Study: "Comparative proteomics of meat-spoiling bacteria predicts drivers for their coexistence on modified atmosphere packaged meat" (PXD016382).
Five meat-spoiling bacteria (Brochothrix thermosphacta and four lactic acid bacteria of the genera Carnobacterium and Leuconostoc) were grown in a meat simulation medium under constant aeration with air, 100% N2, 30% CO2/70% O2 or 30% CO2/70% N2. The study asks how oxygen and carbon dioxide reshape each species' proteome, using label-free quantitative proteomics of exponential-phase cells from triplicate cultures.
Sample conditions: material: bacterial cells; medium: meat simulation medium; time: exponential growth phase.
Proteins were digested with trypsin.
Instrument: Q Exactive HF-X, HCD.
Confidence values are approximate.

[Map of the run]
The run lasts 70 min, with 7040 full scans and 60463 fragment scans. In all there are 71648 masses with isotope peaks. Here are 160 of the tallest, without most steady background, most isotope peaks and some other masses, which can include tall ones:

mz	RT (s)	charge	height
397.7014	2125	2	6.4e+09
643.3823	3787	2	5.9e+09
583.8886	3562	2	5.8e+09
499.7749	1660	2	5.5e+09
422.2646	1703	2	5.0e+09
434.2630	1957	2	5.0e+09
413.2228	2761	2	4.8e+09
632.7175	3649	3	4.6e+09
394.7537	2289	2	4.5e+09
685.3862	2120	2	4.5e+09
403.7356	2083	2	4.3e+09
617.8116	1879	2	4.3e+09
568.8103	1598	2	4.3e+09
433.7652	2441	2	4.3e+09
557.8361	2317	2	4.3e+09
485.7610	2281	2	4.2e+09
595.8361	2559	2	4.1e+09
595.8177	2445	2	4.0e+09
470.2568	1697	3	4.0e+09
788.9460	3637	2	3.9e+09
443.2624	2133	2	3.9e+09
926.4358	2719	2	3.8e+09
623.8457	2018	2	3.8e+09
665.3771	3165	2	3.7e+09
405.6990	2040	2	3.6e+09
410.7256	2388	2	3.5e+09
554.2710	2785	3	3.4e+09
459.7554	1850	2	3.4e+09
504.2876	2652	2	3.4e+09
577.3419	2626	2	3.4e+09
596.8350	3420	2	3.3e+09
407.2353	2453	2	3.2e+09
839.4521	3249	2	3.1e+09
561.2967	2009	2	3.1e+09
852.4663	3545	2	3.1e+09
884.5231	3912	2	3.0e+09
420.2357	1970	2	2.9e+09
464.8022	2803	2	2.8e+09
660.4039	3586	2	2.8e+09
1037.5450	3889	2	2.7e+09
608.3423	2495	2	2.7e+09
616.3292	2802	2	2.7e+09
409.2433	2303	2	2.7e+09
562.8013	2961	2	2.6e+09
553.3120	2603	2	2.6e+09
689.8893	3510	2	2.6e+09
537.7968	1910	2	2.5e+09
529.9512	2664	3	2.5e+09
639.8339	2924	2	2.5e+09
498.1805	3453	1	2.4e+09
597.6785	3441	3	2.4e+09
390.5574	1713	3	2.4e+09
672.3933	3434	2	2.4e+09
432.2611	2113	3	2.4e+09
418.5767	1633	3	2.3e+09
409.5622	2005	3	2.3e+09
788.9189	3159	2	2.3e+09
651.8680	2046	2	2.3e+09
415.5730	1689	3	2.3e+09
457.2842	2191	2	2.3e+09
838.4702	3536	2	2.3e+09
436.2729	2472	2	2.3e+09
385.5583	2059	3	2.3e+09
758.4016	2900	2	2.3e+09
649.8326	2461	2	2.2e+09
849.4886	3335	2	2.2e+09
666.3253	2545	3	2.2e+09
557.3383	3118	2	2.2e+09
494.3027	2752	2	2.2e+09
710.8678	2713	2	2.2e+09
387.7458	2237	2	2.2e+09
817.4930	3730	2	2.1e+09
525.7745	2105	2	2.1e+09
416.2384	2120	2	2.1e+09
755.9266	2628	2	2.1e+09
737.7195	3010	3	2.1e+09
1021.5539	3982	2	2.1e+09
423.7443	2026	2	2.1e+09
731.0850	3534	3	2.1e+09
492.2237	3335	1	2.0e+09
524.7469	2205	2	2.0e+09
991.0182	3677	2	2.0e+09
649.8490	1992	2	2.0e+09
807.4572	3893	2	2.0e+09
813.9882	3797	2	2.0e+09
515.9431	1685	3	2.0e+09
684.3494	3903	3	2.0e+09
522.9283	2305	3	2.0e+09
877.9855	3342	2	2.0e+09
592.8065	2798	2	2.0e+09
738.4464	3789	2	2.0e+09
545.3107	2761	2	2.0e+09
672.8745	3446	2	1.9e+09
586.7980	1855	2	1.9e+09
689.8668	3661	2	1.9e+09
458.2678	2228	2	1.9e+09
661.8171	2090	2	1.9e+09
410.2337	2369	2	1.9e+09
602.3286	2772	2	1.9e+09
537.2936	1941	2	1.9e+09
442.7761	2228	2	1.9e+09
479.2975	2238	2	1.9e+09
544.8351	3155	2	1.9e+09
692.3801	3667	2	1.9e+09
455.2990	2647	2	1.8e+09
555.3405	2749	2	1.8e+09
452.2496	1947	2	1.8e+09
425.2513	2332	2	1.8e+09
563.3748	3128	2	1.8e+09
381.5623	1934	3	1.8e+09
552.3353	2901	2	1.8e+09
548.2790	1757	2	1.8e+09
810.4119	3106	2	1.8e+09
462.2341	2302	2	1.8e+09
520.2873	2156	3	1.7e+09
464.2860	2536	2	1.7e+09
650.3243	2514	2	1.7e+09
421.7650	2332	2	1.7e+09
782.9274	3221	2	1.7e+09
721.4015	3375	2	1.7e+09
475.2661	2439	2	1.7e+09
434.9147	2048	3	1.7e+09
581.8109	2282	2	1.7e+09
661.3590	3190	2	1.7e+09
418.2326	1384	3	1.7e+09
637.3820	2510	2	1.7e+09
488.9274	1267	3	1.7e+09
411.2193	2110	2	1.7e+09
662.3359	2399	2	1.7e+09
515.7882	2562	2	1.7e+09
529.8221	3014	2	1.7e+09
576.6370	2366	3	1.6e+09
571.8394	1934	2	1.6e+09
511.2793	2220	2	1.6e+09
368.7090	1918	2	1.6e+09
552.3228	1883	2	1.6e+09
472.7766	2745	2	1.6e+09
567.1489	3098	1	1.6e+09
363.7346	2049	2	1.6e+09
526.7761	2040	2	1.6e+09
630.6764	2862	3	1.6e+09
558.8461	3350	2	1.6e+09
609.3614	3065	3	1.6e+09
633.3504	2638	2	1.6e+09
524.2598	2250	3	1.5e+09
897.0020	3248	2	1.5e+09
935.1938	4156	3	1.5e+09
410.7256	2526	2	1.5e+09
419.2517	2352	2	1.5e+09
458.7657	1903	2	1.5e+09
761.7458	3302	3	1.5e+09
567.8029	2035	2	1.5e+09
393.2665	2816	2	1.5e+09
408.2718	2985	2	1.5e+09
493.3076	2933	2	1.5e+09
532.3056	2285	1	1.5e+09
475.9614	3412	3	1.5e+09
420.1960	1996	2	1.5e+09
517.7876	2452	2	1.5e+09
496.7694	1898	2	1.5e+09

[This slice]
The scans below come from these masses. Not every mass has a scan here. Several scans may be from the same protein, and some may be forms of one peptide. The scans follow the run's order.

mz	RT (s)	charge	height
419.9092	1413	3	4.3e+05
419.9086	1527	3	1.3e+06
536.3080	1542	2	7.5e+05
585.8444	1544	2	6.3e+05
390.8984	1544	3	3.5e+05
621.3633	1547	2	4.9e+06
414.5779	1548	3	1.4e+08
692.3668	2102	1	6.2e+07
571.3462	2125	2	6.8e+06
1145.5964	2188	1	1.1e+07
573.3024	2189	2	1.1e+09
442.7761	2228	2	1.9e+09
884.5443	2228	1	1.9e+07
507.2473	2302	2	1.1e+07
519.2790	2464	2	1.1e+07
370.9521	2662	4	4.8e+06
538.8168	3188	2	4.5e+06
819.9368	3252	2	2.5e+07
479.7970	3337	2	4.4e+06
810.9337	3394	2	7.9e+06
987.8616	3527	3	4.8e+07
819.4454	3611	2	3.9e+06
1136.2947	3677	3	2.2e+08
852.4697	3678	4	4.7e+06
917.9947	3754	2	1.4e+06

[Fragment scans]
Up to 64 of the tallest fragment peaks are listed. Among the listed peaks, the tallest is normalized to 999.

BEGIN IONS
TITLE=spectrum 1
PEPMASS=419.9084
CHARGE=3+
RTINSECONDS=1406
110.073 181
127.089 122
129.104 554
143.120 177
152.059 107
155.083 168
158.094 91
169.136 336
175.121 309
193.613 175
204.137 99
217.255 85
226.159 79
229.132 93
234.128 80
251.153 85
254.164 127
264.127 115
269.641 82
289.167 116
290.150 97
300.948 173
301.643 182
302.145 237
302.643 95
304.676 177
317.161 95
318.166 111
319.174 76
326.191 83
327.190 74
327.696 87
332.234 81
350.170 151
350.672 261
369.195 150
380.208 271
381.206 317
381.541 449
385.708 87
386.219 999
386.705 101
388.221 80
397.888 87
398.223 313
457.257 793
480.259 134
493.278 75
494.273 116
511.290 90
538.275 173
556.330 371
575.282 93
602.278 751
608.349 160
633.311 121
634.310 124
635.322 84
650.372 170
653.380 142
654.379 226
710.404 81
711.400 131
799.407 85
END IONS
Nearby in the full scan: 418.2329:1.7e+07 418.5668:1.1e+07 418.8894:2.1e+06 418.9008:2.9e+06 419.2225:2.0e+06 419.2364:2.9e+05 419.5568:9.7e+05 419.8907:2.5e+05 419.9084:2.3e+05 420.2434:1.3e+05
Assigned peaks: y2 204.137; y3 332.234; y5 608.349; y5²⁺ 304.676; b6 650.372; y1-H2O 129.104; a2 143.120
Rank 1: AVRPPEP(+15.99)YKGK
How sure: less likely

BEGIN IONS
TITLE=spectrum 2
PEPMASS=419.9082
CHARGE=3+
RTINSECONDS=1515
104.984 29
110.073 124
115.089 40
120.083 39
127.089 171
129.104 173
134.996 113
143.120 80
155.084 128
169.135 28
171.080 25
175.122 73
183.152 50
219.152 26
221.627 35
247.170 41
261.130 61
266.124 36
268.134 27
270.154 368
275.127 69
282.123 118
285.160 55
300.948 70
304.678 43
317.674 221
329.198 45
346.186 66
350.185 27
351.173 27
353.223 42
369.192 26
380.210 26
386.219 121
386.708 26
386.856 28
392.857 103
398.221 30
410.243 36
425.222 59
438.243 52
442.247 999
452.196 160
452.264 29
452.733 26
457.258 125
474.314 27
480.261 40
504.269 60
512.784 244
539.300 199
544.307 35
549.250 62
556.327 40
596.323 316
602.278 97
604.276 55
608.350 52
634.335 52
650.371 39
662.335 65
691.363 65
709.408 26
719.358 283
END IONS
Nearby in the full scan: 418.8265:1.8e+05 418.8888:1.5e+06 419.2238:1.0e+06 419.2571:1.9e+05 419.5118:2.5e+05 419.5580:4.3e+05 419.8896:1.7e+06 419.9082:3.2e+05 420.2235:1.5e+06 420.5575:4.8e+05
Assigned peaks: no ion series assigned
Rank 1: unidentified

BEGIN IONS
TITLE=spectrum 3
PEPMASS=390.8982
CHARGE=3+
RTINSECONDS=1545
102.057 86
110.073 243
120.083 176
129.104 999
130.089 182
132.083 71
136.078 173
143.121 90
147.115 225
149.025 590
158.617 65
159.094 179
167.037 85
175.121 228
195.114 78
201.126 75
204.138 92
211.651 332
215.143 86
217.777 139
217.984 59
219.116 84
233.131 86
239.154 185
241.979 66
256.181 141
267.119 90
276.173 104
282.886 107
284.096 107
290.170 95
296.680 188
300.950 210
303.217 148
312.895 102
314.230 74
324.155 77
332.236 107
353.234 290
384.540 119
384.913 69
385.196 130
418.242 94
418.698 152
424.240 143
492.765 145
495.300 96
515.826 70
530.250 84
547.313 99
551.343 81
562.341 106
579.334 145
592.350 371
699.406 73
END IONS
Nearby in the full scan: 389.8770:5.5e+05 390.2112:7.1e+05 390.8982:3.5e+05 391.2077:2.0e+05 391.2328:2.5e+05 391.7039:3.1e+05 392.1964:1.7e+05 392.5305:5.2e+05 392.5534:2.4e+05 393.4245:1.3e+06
Assigned peaks: y1 147.115; y2 204.138; y3 332.236; y4 495.300; y5 592.350; y5²⁺ 296.680; b2 256.181; b3 353.234; b5 579.334; b5²⁺ 290.170; y1-H2O 129.104; y1-NH3 130.089; b2-NH3 239.154; b2-NH3²⁺ 120.083; Imm-E 102.057; Imm-Y 136.078
Rank 1: VRPPEPYKGK
How sure: almost certain

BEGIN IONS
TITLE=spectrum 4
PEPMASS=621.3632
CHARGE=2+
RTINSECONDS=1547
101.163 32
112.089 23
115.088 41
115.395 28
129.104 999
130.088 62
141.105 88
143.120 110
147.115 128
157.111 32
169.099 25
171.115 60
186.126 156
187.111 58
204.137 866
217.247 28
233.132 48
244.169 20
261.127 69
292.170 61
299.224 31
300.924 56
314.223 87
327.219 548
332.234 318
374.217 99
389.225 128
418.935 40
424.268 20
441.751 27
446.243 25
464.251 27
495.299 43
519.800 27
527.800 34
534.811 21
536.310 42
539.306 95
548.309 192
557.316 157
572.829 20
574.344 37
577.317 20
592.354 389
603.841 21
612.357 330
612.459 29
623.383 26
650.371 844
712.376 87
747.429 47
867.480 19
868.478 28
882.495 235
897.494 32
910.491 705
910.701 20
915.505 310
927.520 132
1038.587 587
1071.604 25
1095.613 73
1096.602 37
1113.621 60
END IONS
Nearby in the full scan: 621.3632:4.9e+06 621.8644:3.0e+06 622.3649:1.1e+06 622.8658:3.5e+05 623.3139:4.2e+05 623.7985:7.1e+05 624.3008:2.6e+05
Relative to scan 3, the neutral mass is about 71.04 Da heavier. The peaks in common include scan 3's y1, y2, y3, y4 and y5. Moved by the same mass: that scan's b2 to 327.219 (b3 here), b5 to 650.371 (b6 here).
Assigned peaks: y1 147.115; y2 204.137; y3 332.234; y4 495.299; y5 592.354; y8 915.505; y9 1071.604; y9²⁺ 536.310; b2 171.115; b3 327.219; b6 650.371; b7 747.429; b7²⁺ 374.217; b8 910.491; b9 1038.587; b9²⁺ 519.800; b10 1095.613; b10²⁺ 548.309; y1-H2O 129.104; y1-NH3 130.088; y2-H2O 186.126; y2-NH3 187.111; y3-H2O 314.223; y8-H2O 897.494; y9-NH3²⁺ 527.800; b10-H2O²⁺ 539.306; a2 143.120; a3 299.224; a8 882.495; precursor-H2O²⁺ 612.357; int(PY-CO) 233.132; int(PY) 261.127; int(YK) 292.170; int(PYK) 389.225; int(PYKG) 446.243; int(PPEPYK) 712.376; Imm-R-NH3 112.089
Rank 1: AVRPPEPYKGK
How sure: almost certain

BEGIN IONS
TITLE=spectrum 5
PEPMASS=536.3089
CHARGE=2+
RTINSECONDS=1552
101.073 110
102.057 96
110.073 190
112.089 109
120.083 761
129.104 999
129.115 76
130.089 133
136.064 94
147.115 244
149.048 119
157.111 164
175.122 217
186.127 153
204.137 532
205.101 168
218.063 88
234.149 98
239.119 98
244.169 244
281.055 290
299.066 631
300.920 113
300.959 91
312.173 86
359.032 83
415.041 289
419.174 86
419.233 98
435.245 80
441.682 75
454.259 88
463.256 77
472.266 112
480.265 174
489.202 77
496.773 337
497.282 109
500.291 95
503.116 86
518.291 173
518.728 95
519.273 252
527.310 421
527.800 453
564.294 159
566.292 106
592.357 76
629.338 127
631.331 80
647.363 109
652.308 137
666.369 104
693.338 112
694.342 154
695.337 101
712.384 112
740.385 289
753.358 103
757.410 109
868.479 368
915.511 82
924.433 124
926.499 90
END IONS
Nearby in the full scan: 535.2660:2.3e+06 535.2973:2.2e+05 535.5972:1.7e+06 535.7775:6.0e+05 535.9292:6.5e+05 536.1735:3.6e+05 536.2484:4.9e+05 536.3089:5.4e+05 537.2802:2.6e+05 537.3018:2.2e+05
Against scan 3, the neutral mass is about 99.07 Da lighter. The two peak together, so the shorter may have broken off the longer in the ion source. The peaks in common include that scan's y1, y2 and y5. Moved by the same mass: scan 3's b5 to 480.265 (b4 here).
Assigned peaks: y1 147.115; y2 204.137; y5 592.357; y8 915.511; b4 480.265; b6 740.385; b7 868.479; b8²⁺ 463.256; y1-H2O 129.104; y1-NH3 130.089; y2-H2O 186.127; a1 129.115; precursor-H2O²⁺ 527.310; precursor-NH3²⁺ 527.800; Imm-E 102.057; Imm-R-NH3 112.089
Rank 1: RPPEPYKGK
How sure: almost certain

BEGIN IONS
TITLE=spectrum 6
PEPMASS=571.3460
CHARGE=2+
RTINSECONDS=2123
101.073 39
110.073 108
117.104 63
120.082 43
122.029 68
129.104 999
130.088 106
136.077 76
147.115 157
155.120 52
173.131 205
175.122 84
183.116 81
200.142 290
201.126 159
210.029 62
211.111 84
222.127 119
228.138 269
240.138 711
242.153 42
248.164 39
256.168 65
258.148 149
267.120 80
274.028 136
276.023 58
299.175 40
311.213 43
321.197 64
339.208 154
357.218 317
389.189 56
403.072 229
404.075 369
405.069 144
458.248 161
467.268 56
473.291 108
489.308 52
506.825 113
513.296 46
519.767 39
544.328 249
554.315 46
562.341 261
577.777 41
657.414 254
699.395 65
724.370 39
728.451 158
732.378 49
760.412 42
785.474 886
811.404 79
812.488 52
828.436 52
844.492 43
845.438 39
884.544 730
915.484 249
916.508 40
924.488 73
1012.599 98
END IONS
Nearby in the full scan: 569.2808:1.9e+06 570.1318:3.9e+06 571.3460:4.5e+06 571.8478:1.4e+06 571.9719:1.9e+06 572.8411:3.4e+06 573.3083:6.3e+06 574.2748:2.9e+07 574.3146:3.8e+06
Assigned peaks: y1 175.122; y4 473.291; y5 544.328; y6 657.414; y7 728.451; y8 785.474; y9 884.544; y10²⁺ 506.825; b2 258.148; b3 357.218; b2-H2O 240.138; b3-H2O 339.208; b5-H2O 467.268; precursor-H2O²⁺ 562.341; int(NI-CO) 200.142; int(NI) 228.138; int(GAL) 242.153; int(ALA) 256.168; int(ANI) 299.175
Rank 1: EKVGALAANIR
How sure: almost certain

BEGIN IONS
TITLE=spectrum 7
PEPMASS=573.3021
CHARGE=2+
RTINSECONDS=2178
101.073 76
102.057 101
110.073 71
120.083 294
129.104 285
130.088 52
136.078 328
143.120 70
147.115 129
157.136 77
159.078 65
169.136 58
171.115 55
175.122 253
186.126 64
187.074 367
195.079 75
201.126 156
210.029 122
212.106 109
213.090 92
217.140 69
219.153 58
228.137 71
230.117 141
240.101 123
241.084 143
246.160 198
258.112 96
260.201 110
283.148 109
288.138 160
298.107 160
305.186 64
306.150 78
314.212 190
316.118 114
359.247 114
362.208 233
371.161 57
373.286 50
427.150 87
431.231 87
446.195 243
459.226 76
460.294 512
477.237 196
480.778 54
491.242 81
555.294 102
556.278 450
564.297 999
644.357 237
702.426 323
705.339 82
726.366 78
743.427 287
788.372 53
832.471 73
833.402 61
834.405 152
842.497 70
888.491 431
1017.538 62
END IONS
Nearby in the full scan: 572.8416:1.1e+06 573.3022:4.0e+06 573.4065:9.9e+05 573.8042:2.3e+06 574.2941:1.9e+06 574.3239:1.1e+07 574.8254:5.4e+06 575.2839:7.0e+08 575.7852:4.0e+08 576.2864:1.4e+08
Assigned peaks: y1 175.122; y2 246.160; y3 359.247; y4 460.294; y6 702.426; y8 888.491; y9 1017.538; b2 258.112; b2-H2O 240.101; b2-NH3 241.084; b3-NH3 298.107; b4-NH3 427.150; a1 101.073; a2 230.117; precursor-H2O²⁺ 564.297; int(EGE) 316.118; Imm-E 102.057
Rank 1: QEGEEITIAR
How sure: almost certain

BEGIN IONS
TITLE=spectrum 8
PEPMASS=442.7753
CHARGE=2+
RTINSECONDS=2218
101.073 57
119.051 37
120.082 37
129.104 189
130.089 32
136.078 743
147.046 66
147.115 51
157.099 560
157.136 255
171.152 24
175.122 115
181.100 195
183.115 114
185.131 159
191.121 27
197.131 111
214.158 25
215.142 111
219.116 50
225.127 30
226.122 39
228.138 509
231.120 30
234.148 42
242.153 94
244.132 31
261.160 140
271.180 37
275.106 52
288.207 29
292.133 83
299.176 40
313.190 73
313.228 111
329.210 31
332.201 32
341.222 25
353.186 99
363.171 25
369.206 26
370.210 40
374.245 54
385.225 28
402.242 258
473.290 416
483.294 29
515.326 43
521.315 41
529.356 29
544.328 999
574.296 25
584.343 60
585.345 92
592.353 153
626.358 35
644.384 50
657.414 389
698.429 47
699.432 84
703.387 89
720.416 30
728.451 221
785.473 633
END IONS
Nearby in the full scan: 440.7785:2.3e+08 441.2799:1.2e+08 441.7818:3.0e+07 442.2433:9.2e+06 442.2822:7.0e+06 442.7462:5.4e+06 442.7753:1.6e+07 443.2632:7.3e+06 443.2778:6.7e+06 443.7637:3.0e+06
Compared with scan 6, this peptide measures about 257.14 Da lighter. The peaks in common include scan 6's y1, y4, y5, y6, y7 and y8.
Assigned peaks: y1 175.122; y2 288.207; y4 473.290; y5 544.328; y6 657.414; y6²⁺ 329.210; y7 728.451; y8 785.473; b2 157.099; b3 228.138; b4 341.222; b6 483.294; y2-NH3 271.180; y3-NH3 385.225; a2 129.104; a4 313.228; int(AL-CO) 157.136; int(AL) 185.131; int(GAL) 242.153; int(ANI) 299.176; int(GALA) 313.190; int(LAAN) 370.210
Rank 1: VGALAANIR
How sure: almost certain
Further peaks fit a co-eluting peptide: YQAFLNK (2+), giving y1 147.115; y2 261.160; b2 292.133; b3 363.171; y3 374.245; y4 521.315; y5 592.353; y6 720.416

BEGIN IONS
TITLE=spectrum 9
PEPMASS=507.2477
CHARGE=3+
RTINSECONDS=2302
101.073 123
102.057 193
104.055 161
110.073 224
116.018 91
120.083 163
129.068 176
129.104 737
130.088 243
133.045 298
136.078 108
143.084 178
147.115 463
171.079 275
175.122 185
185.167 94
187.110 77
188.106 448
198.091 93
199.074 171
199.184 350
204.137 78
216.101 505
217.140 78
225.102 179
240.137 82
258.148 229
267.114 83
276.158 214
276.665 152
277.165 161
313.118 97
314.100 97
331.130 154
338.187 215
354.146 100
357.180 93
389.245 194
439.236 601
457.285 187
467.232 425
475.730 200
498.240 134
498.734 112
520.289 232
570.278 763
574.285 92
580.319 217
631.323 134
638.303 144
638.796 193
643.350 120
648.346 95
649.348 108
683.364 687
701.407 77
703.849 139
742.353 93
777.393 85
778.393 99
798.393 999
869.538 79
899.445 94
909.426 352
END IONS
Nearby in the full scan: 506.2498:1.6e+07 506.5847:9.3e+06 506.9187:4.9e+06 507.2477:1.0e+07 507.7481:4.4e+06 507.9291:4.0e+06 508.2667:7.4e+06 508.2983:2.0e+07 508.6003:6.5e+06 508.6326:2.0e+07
Assigned peaks: no ion series assigned
Rank 1: none found

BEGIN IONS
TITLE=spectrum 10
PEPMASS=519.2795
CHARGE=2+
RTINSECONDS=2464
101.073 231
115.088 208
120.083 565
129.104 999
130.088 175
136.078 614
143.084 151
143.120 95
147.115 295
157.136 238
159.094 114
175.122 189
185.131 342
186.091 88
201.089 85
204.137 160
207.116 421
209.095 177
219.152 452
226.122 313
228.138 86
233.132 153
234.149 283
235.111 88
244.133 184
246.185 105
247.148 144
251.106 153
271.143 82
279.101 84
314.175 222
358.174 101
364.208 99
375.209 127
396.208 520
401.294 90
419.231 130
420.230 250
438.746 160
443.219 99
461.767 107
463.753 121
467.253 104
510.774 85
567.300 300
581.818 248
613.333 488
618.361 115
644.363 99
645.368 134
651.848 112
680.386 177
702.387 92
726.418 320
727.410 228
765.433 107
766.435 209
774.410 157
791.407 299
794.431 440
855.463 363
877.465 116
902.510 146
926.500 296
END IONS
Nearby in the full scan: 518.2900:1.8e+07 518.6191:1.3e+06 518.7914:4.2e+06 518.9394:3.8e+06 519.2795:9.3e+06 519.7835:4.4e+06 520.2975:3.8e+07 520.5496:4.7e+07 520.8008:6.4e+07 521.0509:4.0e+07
Assigned peaks: y1 147.115; y2 234.149; y3 420.230; y4 567.300; y5 680.386; y6 794.431; y7²⁺ 461.767; b2 244.133; b3 358.174; y1-H2O 129.104; y1-NH3 130.088; b2-H2O 226.122; precursor-NH3²⁺ 510.774; int(NIF) 375.209; Imm-F 120.083; Imm-W 159.094
Rank 1: DKNIFWSK
How sure: highly likely
Further peaks fit a co-eluting peptide: AYGTPYKEEDILR (3+), giving y1 175.122; b2 235.111; y3 401.294; y5 645.368; y6 774.410; y7 902.510

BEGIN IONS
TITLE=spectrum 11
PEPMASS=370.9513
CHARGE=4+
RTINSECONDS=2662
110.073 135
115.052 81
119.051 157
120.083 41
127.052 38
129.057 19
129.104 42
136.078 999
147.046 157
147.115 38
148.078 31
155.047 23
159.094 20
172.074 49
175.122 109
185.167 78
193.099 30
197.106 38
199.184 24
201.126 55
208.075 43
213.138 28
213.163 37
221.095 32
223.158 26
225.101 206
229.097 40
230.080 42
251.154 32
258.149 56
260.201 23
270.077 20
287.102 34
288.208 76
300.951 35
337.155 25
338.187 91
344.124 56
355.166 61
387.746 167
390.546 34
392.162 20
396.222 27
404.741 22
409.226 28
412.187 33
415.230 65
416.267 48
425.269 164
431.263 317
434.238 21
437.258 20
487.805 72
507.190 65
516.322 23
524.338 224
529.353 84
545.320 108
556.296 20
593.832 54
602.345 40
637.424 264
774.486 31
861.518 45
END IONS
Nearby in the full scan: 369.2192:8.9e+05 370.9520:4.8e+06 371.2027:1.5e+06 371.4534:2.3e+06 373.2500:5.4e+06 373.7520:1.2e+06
Assigned peaks: y1 175.122; y2 288.208; y3 425.269; y3²⁺ 213.138; y4 524.338; y5 637.424; y6 774.486; y6²⁺ 387.746; y7 861.518; y7²⁺ 431.263; y8²⁺ 487.805; y9²⁺ 545.320; y10²⁺ 602.345; b2 221.095; b4 392.162; b5 507.190; y10-NH3²⁺ 593.832; a2 193.099; int(GG) 115.052; int(GN) 172.074; int(LV-CO) 185.167; int(SH-CO) 197.106; int(IS) 201.126; int(LV) 213.163; int(HL-CO) 223.158; int(SH) 225.101; int(GGN) 229.097; int(ND) 230.080; int(HL) 251.154; int(GND) 287.102; int(ISH) 338.187; int(GGND) 344.124; int(SHLV) 437.258; Imm-H 110.073; Imm-Y 136.078
Rank 1: YGGNDISHLVHLR
How sure: almost certain

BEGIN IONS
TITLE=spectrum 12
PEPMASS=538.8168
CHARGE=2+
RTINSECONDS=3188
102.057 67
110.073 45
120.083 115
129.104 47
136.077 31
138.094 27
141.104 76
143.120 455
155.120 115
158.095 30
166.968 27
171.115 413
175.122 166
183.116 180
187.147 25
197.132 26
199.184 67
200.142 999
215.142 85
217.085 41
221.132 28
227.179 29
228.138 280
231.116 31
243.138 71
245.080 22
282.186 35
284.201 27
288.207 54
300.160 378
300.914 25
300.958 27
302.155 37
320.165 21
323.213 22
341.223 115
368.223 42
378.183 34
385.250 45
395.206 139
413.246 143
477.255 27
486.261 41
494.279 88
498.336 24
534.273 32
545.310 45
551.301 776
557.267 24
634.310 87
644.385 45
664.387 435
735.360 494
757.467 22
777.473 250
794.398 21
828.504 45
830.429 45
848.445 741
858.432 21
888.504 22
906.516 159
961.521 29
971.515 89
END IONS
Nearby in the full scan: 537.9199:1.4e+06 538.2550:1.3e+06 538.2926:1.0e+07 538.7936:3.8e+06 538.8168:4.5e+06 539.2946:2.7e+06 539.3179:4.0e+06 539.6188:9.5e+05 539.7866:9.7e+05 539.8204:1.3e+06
Assigned peaks: y1 175.122; y3 395.206; y4 494.279; y5 551.301; y6 664.387; y7 777.473; y8 906.516; b2 171.115; b3 300.160; b4 413.246; y1-NH3 158.095; y3-NH3 378.183; y4-NH3 477.255; y5-NH3 534.273; y8-H2O 888.504; a2 143.120; a4 385.250; int(LI-CO) 199.184; int(LE-CO) 215.142; int(LI) 227.179; int(LE) 243.138; int(LIG) 284.201; int(VGY) 320.165; Imm-E 102.057; Imm-Y 136.077
Rank 1: GLELIGVGYR
How sure: almost certain

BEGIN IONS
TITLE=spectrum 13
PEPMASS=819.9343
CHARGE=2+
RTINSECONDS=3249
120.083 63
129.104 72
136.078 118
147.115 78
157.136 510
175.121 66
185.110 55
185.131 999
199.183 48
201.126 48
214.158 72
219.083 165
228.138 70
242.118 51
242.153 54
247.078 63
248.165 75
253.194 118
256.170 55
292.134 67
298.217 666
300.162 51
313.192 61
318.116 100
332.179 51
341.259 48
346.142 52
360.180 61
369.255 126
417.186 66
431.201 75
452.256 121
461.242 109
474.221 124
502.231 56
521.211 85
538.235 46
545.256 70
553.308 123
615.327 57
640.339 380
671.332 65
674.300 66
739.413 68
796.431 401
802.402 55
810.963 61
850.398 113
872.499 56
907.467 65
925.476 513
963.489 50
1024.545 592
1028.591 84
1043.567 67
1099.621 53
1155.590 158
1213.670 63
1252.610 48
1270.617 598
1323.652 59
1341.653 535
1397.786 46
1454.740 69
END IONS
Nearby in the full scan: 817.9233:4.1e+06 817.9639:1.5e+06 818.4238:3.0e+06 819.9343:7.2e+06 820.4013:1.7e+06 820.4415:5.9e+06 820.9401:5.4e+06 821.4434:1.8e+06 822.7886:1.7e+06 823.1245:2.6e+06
Assigned peaks: y1 147.115; y2 248.165; y4 452.256; y5 553.308; y6 640.339; y7 739.413; y8 796.431; y9 925.476; y10 1024.545; y11 1155.590; y12 1270.617; y13 1341.653; y13²⁺ 671.332; y14 1454.740; b2 185.131; b3 298.217; b4 369.255; b6 615.327; y1-H2O 129.104; y9-H2O 907.467; y12-H2O 1252.610; y13-H2O 1323.652; a2 157.136; a4 341.259; int(N(+0.98)M-CO) 219.083; int(N(+0.98)M) 247.078; int(IAN(+0.98)) 300.162; int(AN(+0.98)M) 318.116; int(AN(+0.98)MV) 417.186; int(IAN(+0.98)M) 431.201; Imm-F 120.083
Rank 1: ALIAN(+0.98)MVEGVSTGFTK
How sure: almost certain

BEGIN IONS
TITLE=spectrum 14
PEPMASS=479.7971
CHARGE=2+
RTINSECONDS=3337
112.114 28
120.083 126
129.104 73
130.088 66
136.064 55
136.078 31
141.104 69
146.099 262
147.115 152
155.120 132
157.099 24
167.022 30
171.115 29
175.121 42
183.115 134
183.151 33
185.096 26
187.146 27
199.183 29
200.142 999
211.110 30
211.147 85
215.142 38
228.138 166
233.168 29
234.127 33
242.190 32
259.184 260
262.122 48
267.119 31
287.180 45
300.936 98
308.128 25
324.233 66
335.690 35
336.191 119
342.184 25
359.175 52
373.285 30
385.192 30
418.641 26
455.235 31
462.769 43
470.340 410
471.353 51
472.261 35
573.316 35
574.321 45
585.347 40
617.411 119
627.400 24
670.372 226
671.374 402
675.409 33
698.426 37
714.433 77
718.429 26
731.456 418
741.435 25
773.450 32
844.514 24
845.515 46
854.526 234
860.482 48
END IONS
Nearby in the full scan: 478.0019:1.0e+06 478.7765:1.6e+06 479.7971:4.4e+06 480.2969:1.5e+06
Assigned peaks: y1 147.115; y3 373.285; y4 470.340; y5 617.411; y6 731.456; b2 228.138; b3 342.184; y1-H2O 129.104; y1-NH3 130.088; y2-H2O 242.190; y6-NH3 714.433; b2-NH3 211.110; a2 200.142; int(PL-CO) 183.151; int(PL) 211.147; int(NF-CO) 234.127; int(NF) 262.122; int(PLL) 324.233; int(NFP) 359.175; int(INFP) 472.261; Imm-F 120.083
Rank 1: NINFPLLK
How sure: almost certain

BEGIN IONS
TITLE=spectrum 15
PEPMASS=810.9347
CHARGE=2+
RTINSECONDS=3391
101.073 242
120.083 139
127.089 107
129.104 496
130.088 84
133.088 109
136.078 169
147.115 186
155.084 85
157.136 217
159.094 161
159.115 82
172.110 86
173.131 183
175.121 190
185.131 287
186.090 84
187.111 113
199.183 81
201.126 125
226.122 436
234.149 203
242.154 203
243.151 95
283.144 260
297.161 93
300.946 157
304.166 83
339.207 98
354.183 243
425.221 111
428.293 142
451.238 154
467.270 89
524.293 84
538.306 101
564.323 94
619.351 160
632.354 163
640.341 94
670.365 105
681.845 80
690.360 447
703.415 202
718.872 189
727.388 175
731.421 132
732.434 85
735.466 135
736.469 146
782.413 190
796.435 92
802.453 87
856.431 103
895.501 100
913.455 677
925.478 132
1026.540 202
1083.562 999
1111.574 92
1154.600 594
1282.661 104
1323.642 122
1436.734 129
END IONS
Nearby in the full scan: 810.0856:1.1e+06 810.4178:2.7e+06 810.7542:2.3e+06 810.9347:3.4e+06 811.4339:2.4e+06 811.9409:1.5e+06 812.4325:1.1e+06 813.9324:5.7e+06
Assigned peaks: y1 147.115; y6 640.341; y8 796.435; y9 925.478; y13 1323.642; y14 1436.734; y14²⁺ 718.872; b2 185.131; y1-H2O 129.104; y1-NH3 130.088; a2 157.136; Imm-F 120.083
Rank 1: ALIAN(-17.03)MVEGVSTGFTK
How sure: less likely

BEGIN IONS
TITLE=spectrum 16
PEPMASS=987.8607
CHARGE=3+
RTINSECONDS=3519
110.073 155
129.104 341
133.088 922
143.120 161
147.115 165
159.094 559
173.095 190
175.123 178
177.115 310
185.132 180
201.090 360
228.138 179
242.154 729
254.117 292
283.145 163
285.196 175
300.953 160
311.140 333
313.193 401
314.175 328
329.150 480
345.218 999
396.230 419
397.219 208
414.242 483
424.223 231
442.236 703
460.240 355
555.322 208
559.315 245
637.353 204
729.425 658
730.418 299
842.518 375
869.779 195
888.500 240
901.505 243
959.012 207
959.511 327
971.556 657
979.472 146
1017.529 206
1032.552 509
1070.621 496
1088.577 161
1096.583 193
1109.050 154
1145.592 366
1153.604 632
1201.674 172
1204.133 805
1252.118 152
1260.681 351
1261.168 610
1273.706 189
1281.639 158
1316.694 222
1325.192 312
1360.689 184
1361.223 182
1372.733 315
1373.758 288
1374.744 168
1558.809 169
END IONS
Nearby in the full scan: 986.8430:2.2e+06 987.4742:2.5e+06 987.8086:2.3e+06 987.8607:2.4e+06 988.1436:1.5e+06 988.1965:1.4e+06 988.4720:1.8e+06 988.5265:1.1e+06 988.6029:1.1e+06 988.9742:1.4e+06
Against scan 7, the neutral mass is about 1815.97 Da heavier. The peaks in common include that scan's y1, y8 and y9.
Assigned peaks: y1 175.123; y8 888.500; y9 1017.529; y10 1145.592; y11 1273.706; y11²⁺ 637.353; y16²⁺ 901.505; y17²⁺ 959.012; y18²⁺ 1032.552; y19²⁺ 1096.583; y20²⁺ 1153.604; y21²⁺ 1204.133; y22²⁺ 1260.681; y23²⁺ 1325.192; b3 242.154; b4 313.193; b5 442.236; b6 555.322; y23-NH3²⁺ 1316.694; b5-H2O 424.223; a4 285.196; a5 414.242; int(LAE) 314.175; y17²⁺ iso1 959.511
Rank 1: GALAELTNQFDSNLTIKQEGEEITIAR
How sure: highly likely

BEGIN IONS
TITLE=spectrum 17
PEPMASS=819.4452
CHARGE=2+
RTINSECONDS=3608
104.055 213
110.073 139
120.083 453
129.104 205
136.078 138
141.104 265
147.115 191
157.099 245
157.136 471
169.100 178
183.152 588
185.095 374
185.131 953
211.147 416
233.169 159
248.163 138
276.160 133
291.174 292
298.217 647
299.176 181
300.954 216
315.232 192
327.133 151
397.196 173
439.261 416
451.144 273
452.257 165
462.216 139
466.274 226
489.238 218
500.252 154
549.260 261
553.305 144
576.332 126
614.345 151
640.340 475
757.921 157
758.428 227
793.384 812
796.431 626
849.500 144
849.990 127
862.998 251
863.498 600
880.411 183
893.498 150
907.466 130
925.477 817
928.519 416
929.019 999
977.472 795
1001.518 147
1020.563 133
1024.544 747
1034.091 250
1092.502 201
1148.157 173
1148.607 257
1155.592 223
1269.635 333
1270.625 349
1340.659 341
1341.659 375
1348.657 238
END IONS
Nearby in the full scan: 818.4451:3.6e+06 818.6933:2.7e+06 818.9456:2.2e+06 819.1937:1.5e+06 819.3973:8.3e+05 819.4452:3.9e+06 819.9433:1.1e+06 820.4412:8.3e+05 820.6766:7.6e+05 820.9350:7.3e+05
Relative to scan 13, the neutral mass is about 0.98 Da lighter. Shared peaks include scan 13's y2, y4, y5, y6, y8, y9, y10 and y11. Shifted by that mass: scan 13's b6 to 614.345, y12 to 1269.635.
Assigned peaks: y1 147.115; y2 248.163; y4 452.257; y5 553.305; y6 640.340; y8 796.431; y9 925.477; y10 1024.544; y11 1155.592; y12 1269.635; b2 185.131; b3 298.217; b6 614.345; y1-H2O 129.104; y9-H2O 907.466; b5-NH3 466.274; a2 157.136; int(IAN) 299.176; Imm-M 104.055; Imm-F 120.083
Rank 1: ALIANMVEGVSTGFTK
How sure: almost certain

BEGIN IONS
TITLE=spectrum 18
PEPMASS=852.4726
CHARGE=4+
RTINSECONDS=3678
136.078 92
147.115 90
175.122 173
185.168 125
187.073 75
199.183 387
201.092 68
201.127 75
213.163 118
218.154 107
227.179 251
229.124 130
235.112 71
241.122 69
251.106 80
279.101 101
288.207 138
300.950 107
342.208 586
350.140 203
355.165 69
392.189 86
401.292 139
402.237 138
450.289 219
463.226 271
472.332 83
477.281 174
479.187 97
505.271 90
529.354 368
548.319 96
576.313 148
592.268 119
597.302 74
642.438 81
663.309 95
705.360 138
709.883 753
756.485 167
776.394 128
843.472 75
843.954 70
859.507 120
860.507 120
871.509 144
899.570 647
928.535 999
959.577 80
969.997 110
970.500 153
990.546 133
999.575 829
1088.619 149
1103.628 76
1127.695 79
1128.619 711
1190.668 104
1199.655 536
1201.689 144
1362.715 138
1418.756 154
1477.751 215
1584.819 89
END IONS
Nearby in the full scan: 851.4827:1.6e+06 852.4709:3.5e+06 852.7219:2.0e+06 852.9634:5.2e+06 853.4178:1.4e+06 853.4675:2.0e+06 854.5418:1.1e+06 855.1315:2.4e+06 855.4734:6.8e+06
Assigned peaks: y1 147.115; y9 899.570; y9²⁺ 450.289; y11 1127.695; b2 213.163; b14 1584.819; b18²⁺ 969.997; a2 185.168; Imm-Y 136.078; b18²⁺ iso1 970.500
Rank 1: LVLNVGYSHPVEFEPEAGIEVEVPAATSVIIK
How sure: about even

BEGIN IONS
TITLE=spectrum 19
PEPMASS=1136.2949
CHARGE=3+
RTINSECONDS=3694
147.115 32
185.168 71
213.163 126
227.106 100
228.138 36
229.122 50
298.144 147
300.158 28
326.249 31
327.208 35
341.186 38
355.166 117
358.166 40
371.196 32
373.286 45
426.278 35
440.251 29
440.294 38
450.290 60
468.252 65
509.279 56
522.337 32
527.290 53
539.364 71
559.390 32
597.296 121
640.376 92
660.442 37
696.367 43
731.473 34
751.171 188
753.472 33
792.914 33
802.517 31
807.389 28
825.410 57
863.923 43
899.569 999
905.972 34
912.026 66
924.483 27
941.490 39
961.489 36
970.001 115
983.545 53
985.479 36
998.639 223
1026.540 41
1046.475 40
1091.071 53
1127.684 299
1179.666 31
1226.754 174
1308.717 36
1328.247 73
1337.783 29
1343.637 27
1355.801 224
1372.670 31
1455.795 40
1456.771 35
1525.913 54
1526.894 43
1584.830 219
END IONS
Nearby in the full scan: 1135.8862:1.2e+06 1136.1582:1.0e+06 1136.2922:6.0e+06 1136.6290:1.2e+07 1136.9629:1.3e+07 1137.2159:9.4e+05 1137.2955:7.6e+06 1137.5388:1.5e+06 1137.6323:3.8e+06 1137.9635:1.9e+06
Assigned peaks: y1 147.115; y3 373.286; y5 559.390; y6 660.442; y7 731.473; y8 802.517; y9 899.569; y9²⁺ 450.290; y10 998.639; y11 1127.684; y12 1226.754; y13 1355.801; y15 1525.913; y18²⁺ 912.026; b2 213.163; b3 326.249; b4 440.294; b5 539.364; b9 983.545; b11 1179.666; b12 1308.717; b13 1455.795; b14 1584.830; b14²⁺ 792.914; b16²⁺ 905.972; b17²⁺ 941.490; b18²⁺ 970.001; b19²⁺ 1026.540; b20²⁺ 1091.071; y13-H2O 1337.783; b5-NH3 522.337; b18-NH3²⁺ 961.489; a2 185.168; int(EP) 227.106; int(LN) 228.138; int(VE) 229.122; int(PEA) 298.144; int(GIE) 300.158; int(VLN) 327.208; int(PAAT) 341.186; int(PEAG) 355.166; int(EVE) 358.166; int(EAGI) 371.196; int(VLNV) 426.278; int(PEAGI) 468.252; int(PAATSV) 527.290; int(PEAGIE) 597.296
Rank 1: LVLNVGYSHPVEFEPEAGIEVEVPAATSVIIK
How sure: almost certain

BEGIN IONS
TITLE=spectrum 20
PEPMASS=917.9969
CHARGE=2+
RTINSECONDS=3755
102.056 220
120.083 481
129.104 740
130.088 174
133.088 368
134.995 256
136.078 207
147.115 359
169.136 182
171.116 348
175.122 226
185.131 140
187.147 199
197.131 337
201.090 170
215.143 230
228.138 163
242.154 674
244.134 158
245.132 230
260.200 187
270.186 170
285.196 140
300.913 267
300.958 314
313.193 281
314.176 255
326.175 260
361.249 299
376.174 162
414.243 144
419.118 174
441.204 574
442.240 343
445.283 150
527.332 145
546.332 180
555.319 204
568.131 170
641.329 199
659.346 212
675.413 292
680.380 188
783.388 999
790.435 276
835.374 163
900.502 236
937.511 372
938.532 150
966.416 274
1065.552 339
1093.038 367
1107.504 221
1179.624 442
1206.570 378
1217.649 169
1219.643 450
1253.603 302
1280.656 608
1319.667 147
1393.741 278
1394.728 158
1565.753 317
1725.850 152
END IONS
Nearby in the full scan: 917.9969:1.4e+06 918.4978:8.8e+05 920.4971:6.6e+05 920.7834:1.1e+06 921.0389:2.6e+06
Compared with scan 16, the neutral mass is about 1126.58 Da lighter. The peaks in common include that scan's b3, b4, b5 and b6.
Assigned peaks: y1 147.115; y2 260.200; y3 361.249; y6 675.413; y7 790.435; y8 937.511; y9 1065.552; y10 1179.624; y11 1280.656; y12 1393.741; b3 242.154; b4 313.193; b5 442.240; b6 555.319; y1-H2O 129.104; y1-NH3 130.088; a4 285.196; a5 414.243; int(LAE) 314.176; Imm-E 102.056; Imm-F 120.083
Rank 1: GALAELTNQFDSNLTIK
How sure: almost certain

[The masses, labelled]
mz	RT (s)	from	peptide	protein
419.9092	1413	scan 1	AVRPPEP(+15.99)YKGK (only a guess)	rplF, if the peptide is right
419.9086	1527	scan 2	not assigned	-
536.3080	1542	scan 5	RPPEPYKGK	rplF
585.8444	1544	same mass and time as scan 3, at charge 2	VRPPEPYKGK	rplF
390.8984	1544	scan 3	VRPPEPYKGK	rplF
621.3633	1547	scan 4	AVRPPEPYKGK	rplF
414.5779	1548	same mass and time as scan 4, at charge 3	AVRPPEPYKGK	rplF
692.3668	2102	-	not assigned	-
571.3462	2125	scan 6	EKVGALAANIR	rplF
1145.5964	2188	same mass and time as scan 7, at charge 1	QEGEEITIAR	rplF
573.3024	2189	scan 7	QEGEEITIAR	rplF
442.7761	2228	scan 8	VGALAANIR	rplF
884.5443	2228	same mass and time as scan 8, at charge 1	VGALAANIR	rplF
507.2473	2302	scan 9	not assigned	-
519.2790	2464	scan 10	DKNIFWSK	Putative phosphatidylglycerol lysyltransferase (A0A1D2JS79)
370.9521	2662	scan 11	YGGNDISHLVHLR	Putative phosphatidylglycerol lysyltransferase (A0A1D2JS79)
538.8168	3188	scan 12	GLELIGVGYR	rplF
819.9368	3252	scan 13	ALIAN(+0.98)MVEGVSTGFTK	rplF
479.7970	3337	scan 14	NINFPLLK	Putative phosphatidylglycerol lysyltransferase (A0A1D2JS79)
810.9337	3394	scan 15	ALIAN(-17.03)MVEGVSTGFTK (only a guess)	rplF, if the peptide is right
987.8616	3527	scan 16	GALAELTNQFDSNLTIKQEGEEITIAR	rplF
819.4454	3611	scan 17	ALIANMVEGVSTGFTK	rplF
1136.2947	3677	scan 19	LVLNVGYSHPVEFEPEAGIEVEVPAATSVIIK	rplF
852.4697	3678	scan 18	LVLNVGYSHPVEFEPEAGIEVEVPAATSVIIK (uncertain)	rplF, if the peptide is right
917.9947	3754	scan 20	GALAELTNQFDSNLTIK	rplF

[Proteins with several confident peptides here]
- Scans 3, 4, 5, 6, 7, 8, 12, 13, 16, 17, 19 and 20: 11 peptides of Large ribosomal subunit protein uL6 (rplF, A0A1D2LJB4). These scans cover residues 29-55, 71-96, 104-135 and 140-161 of its 179 residues. Scans 1, 15 and 18 may belong here too.
- Scans 10, 11 and 14: 3 peptides of Putative phosphatidylglycerol lysyltransferase (BTBSAS_260009, A0A1D2JS79). These scans cover residues 41-48 and 535-555 of its 875 residues.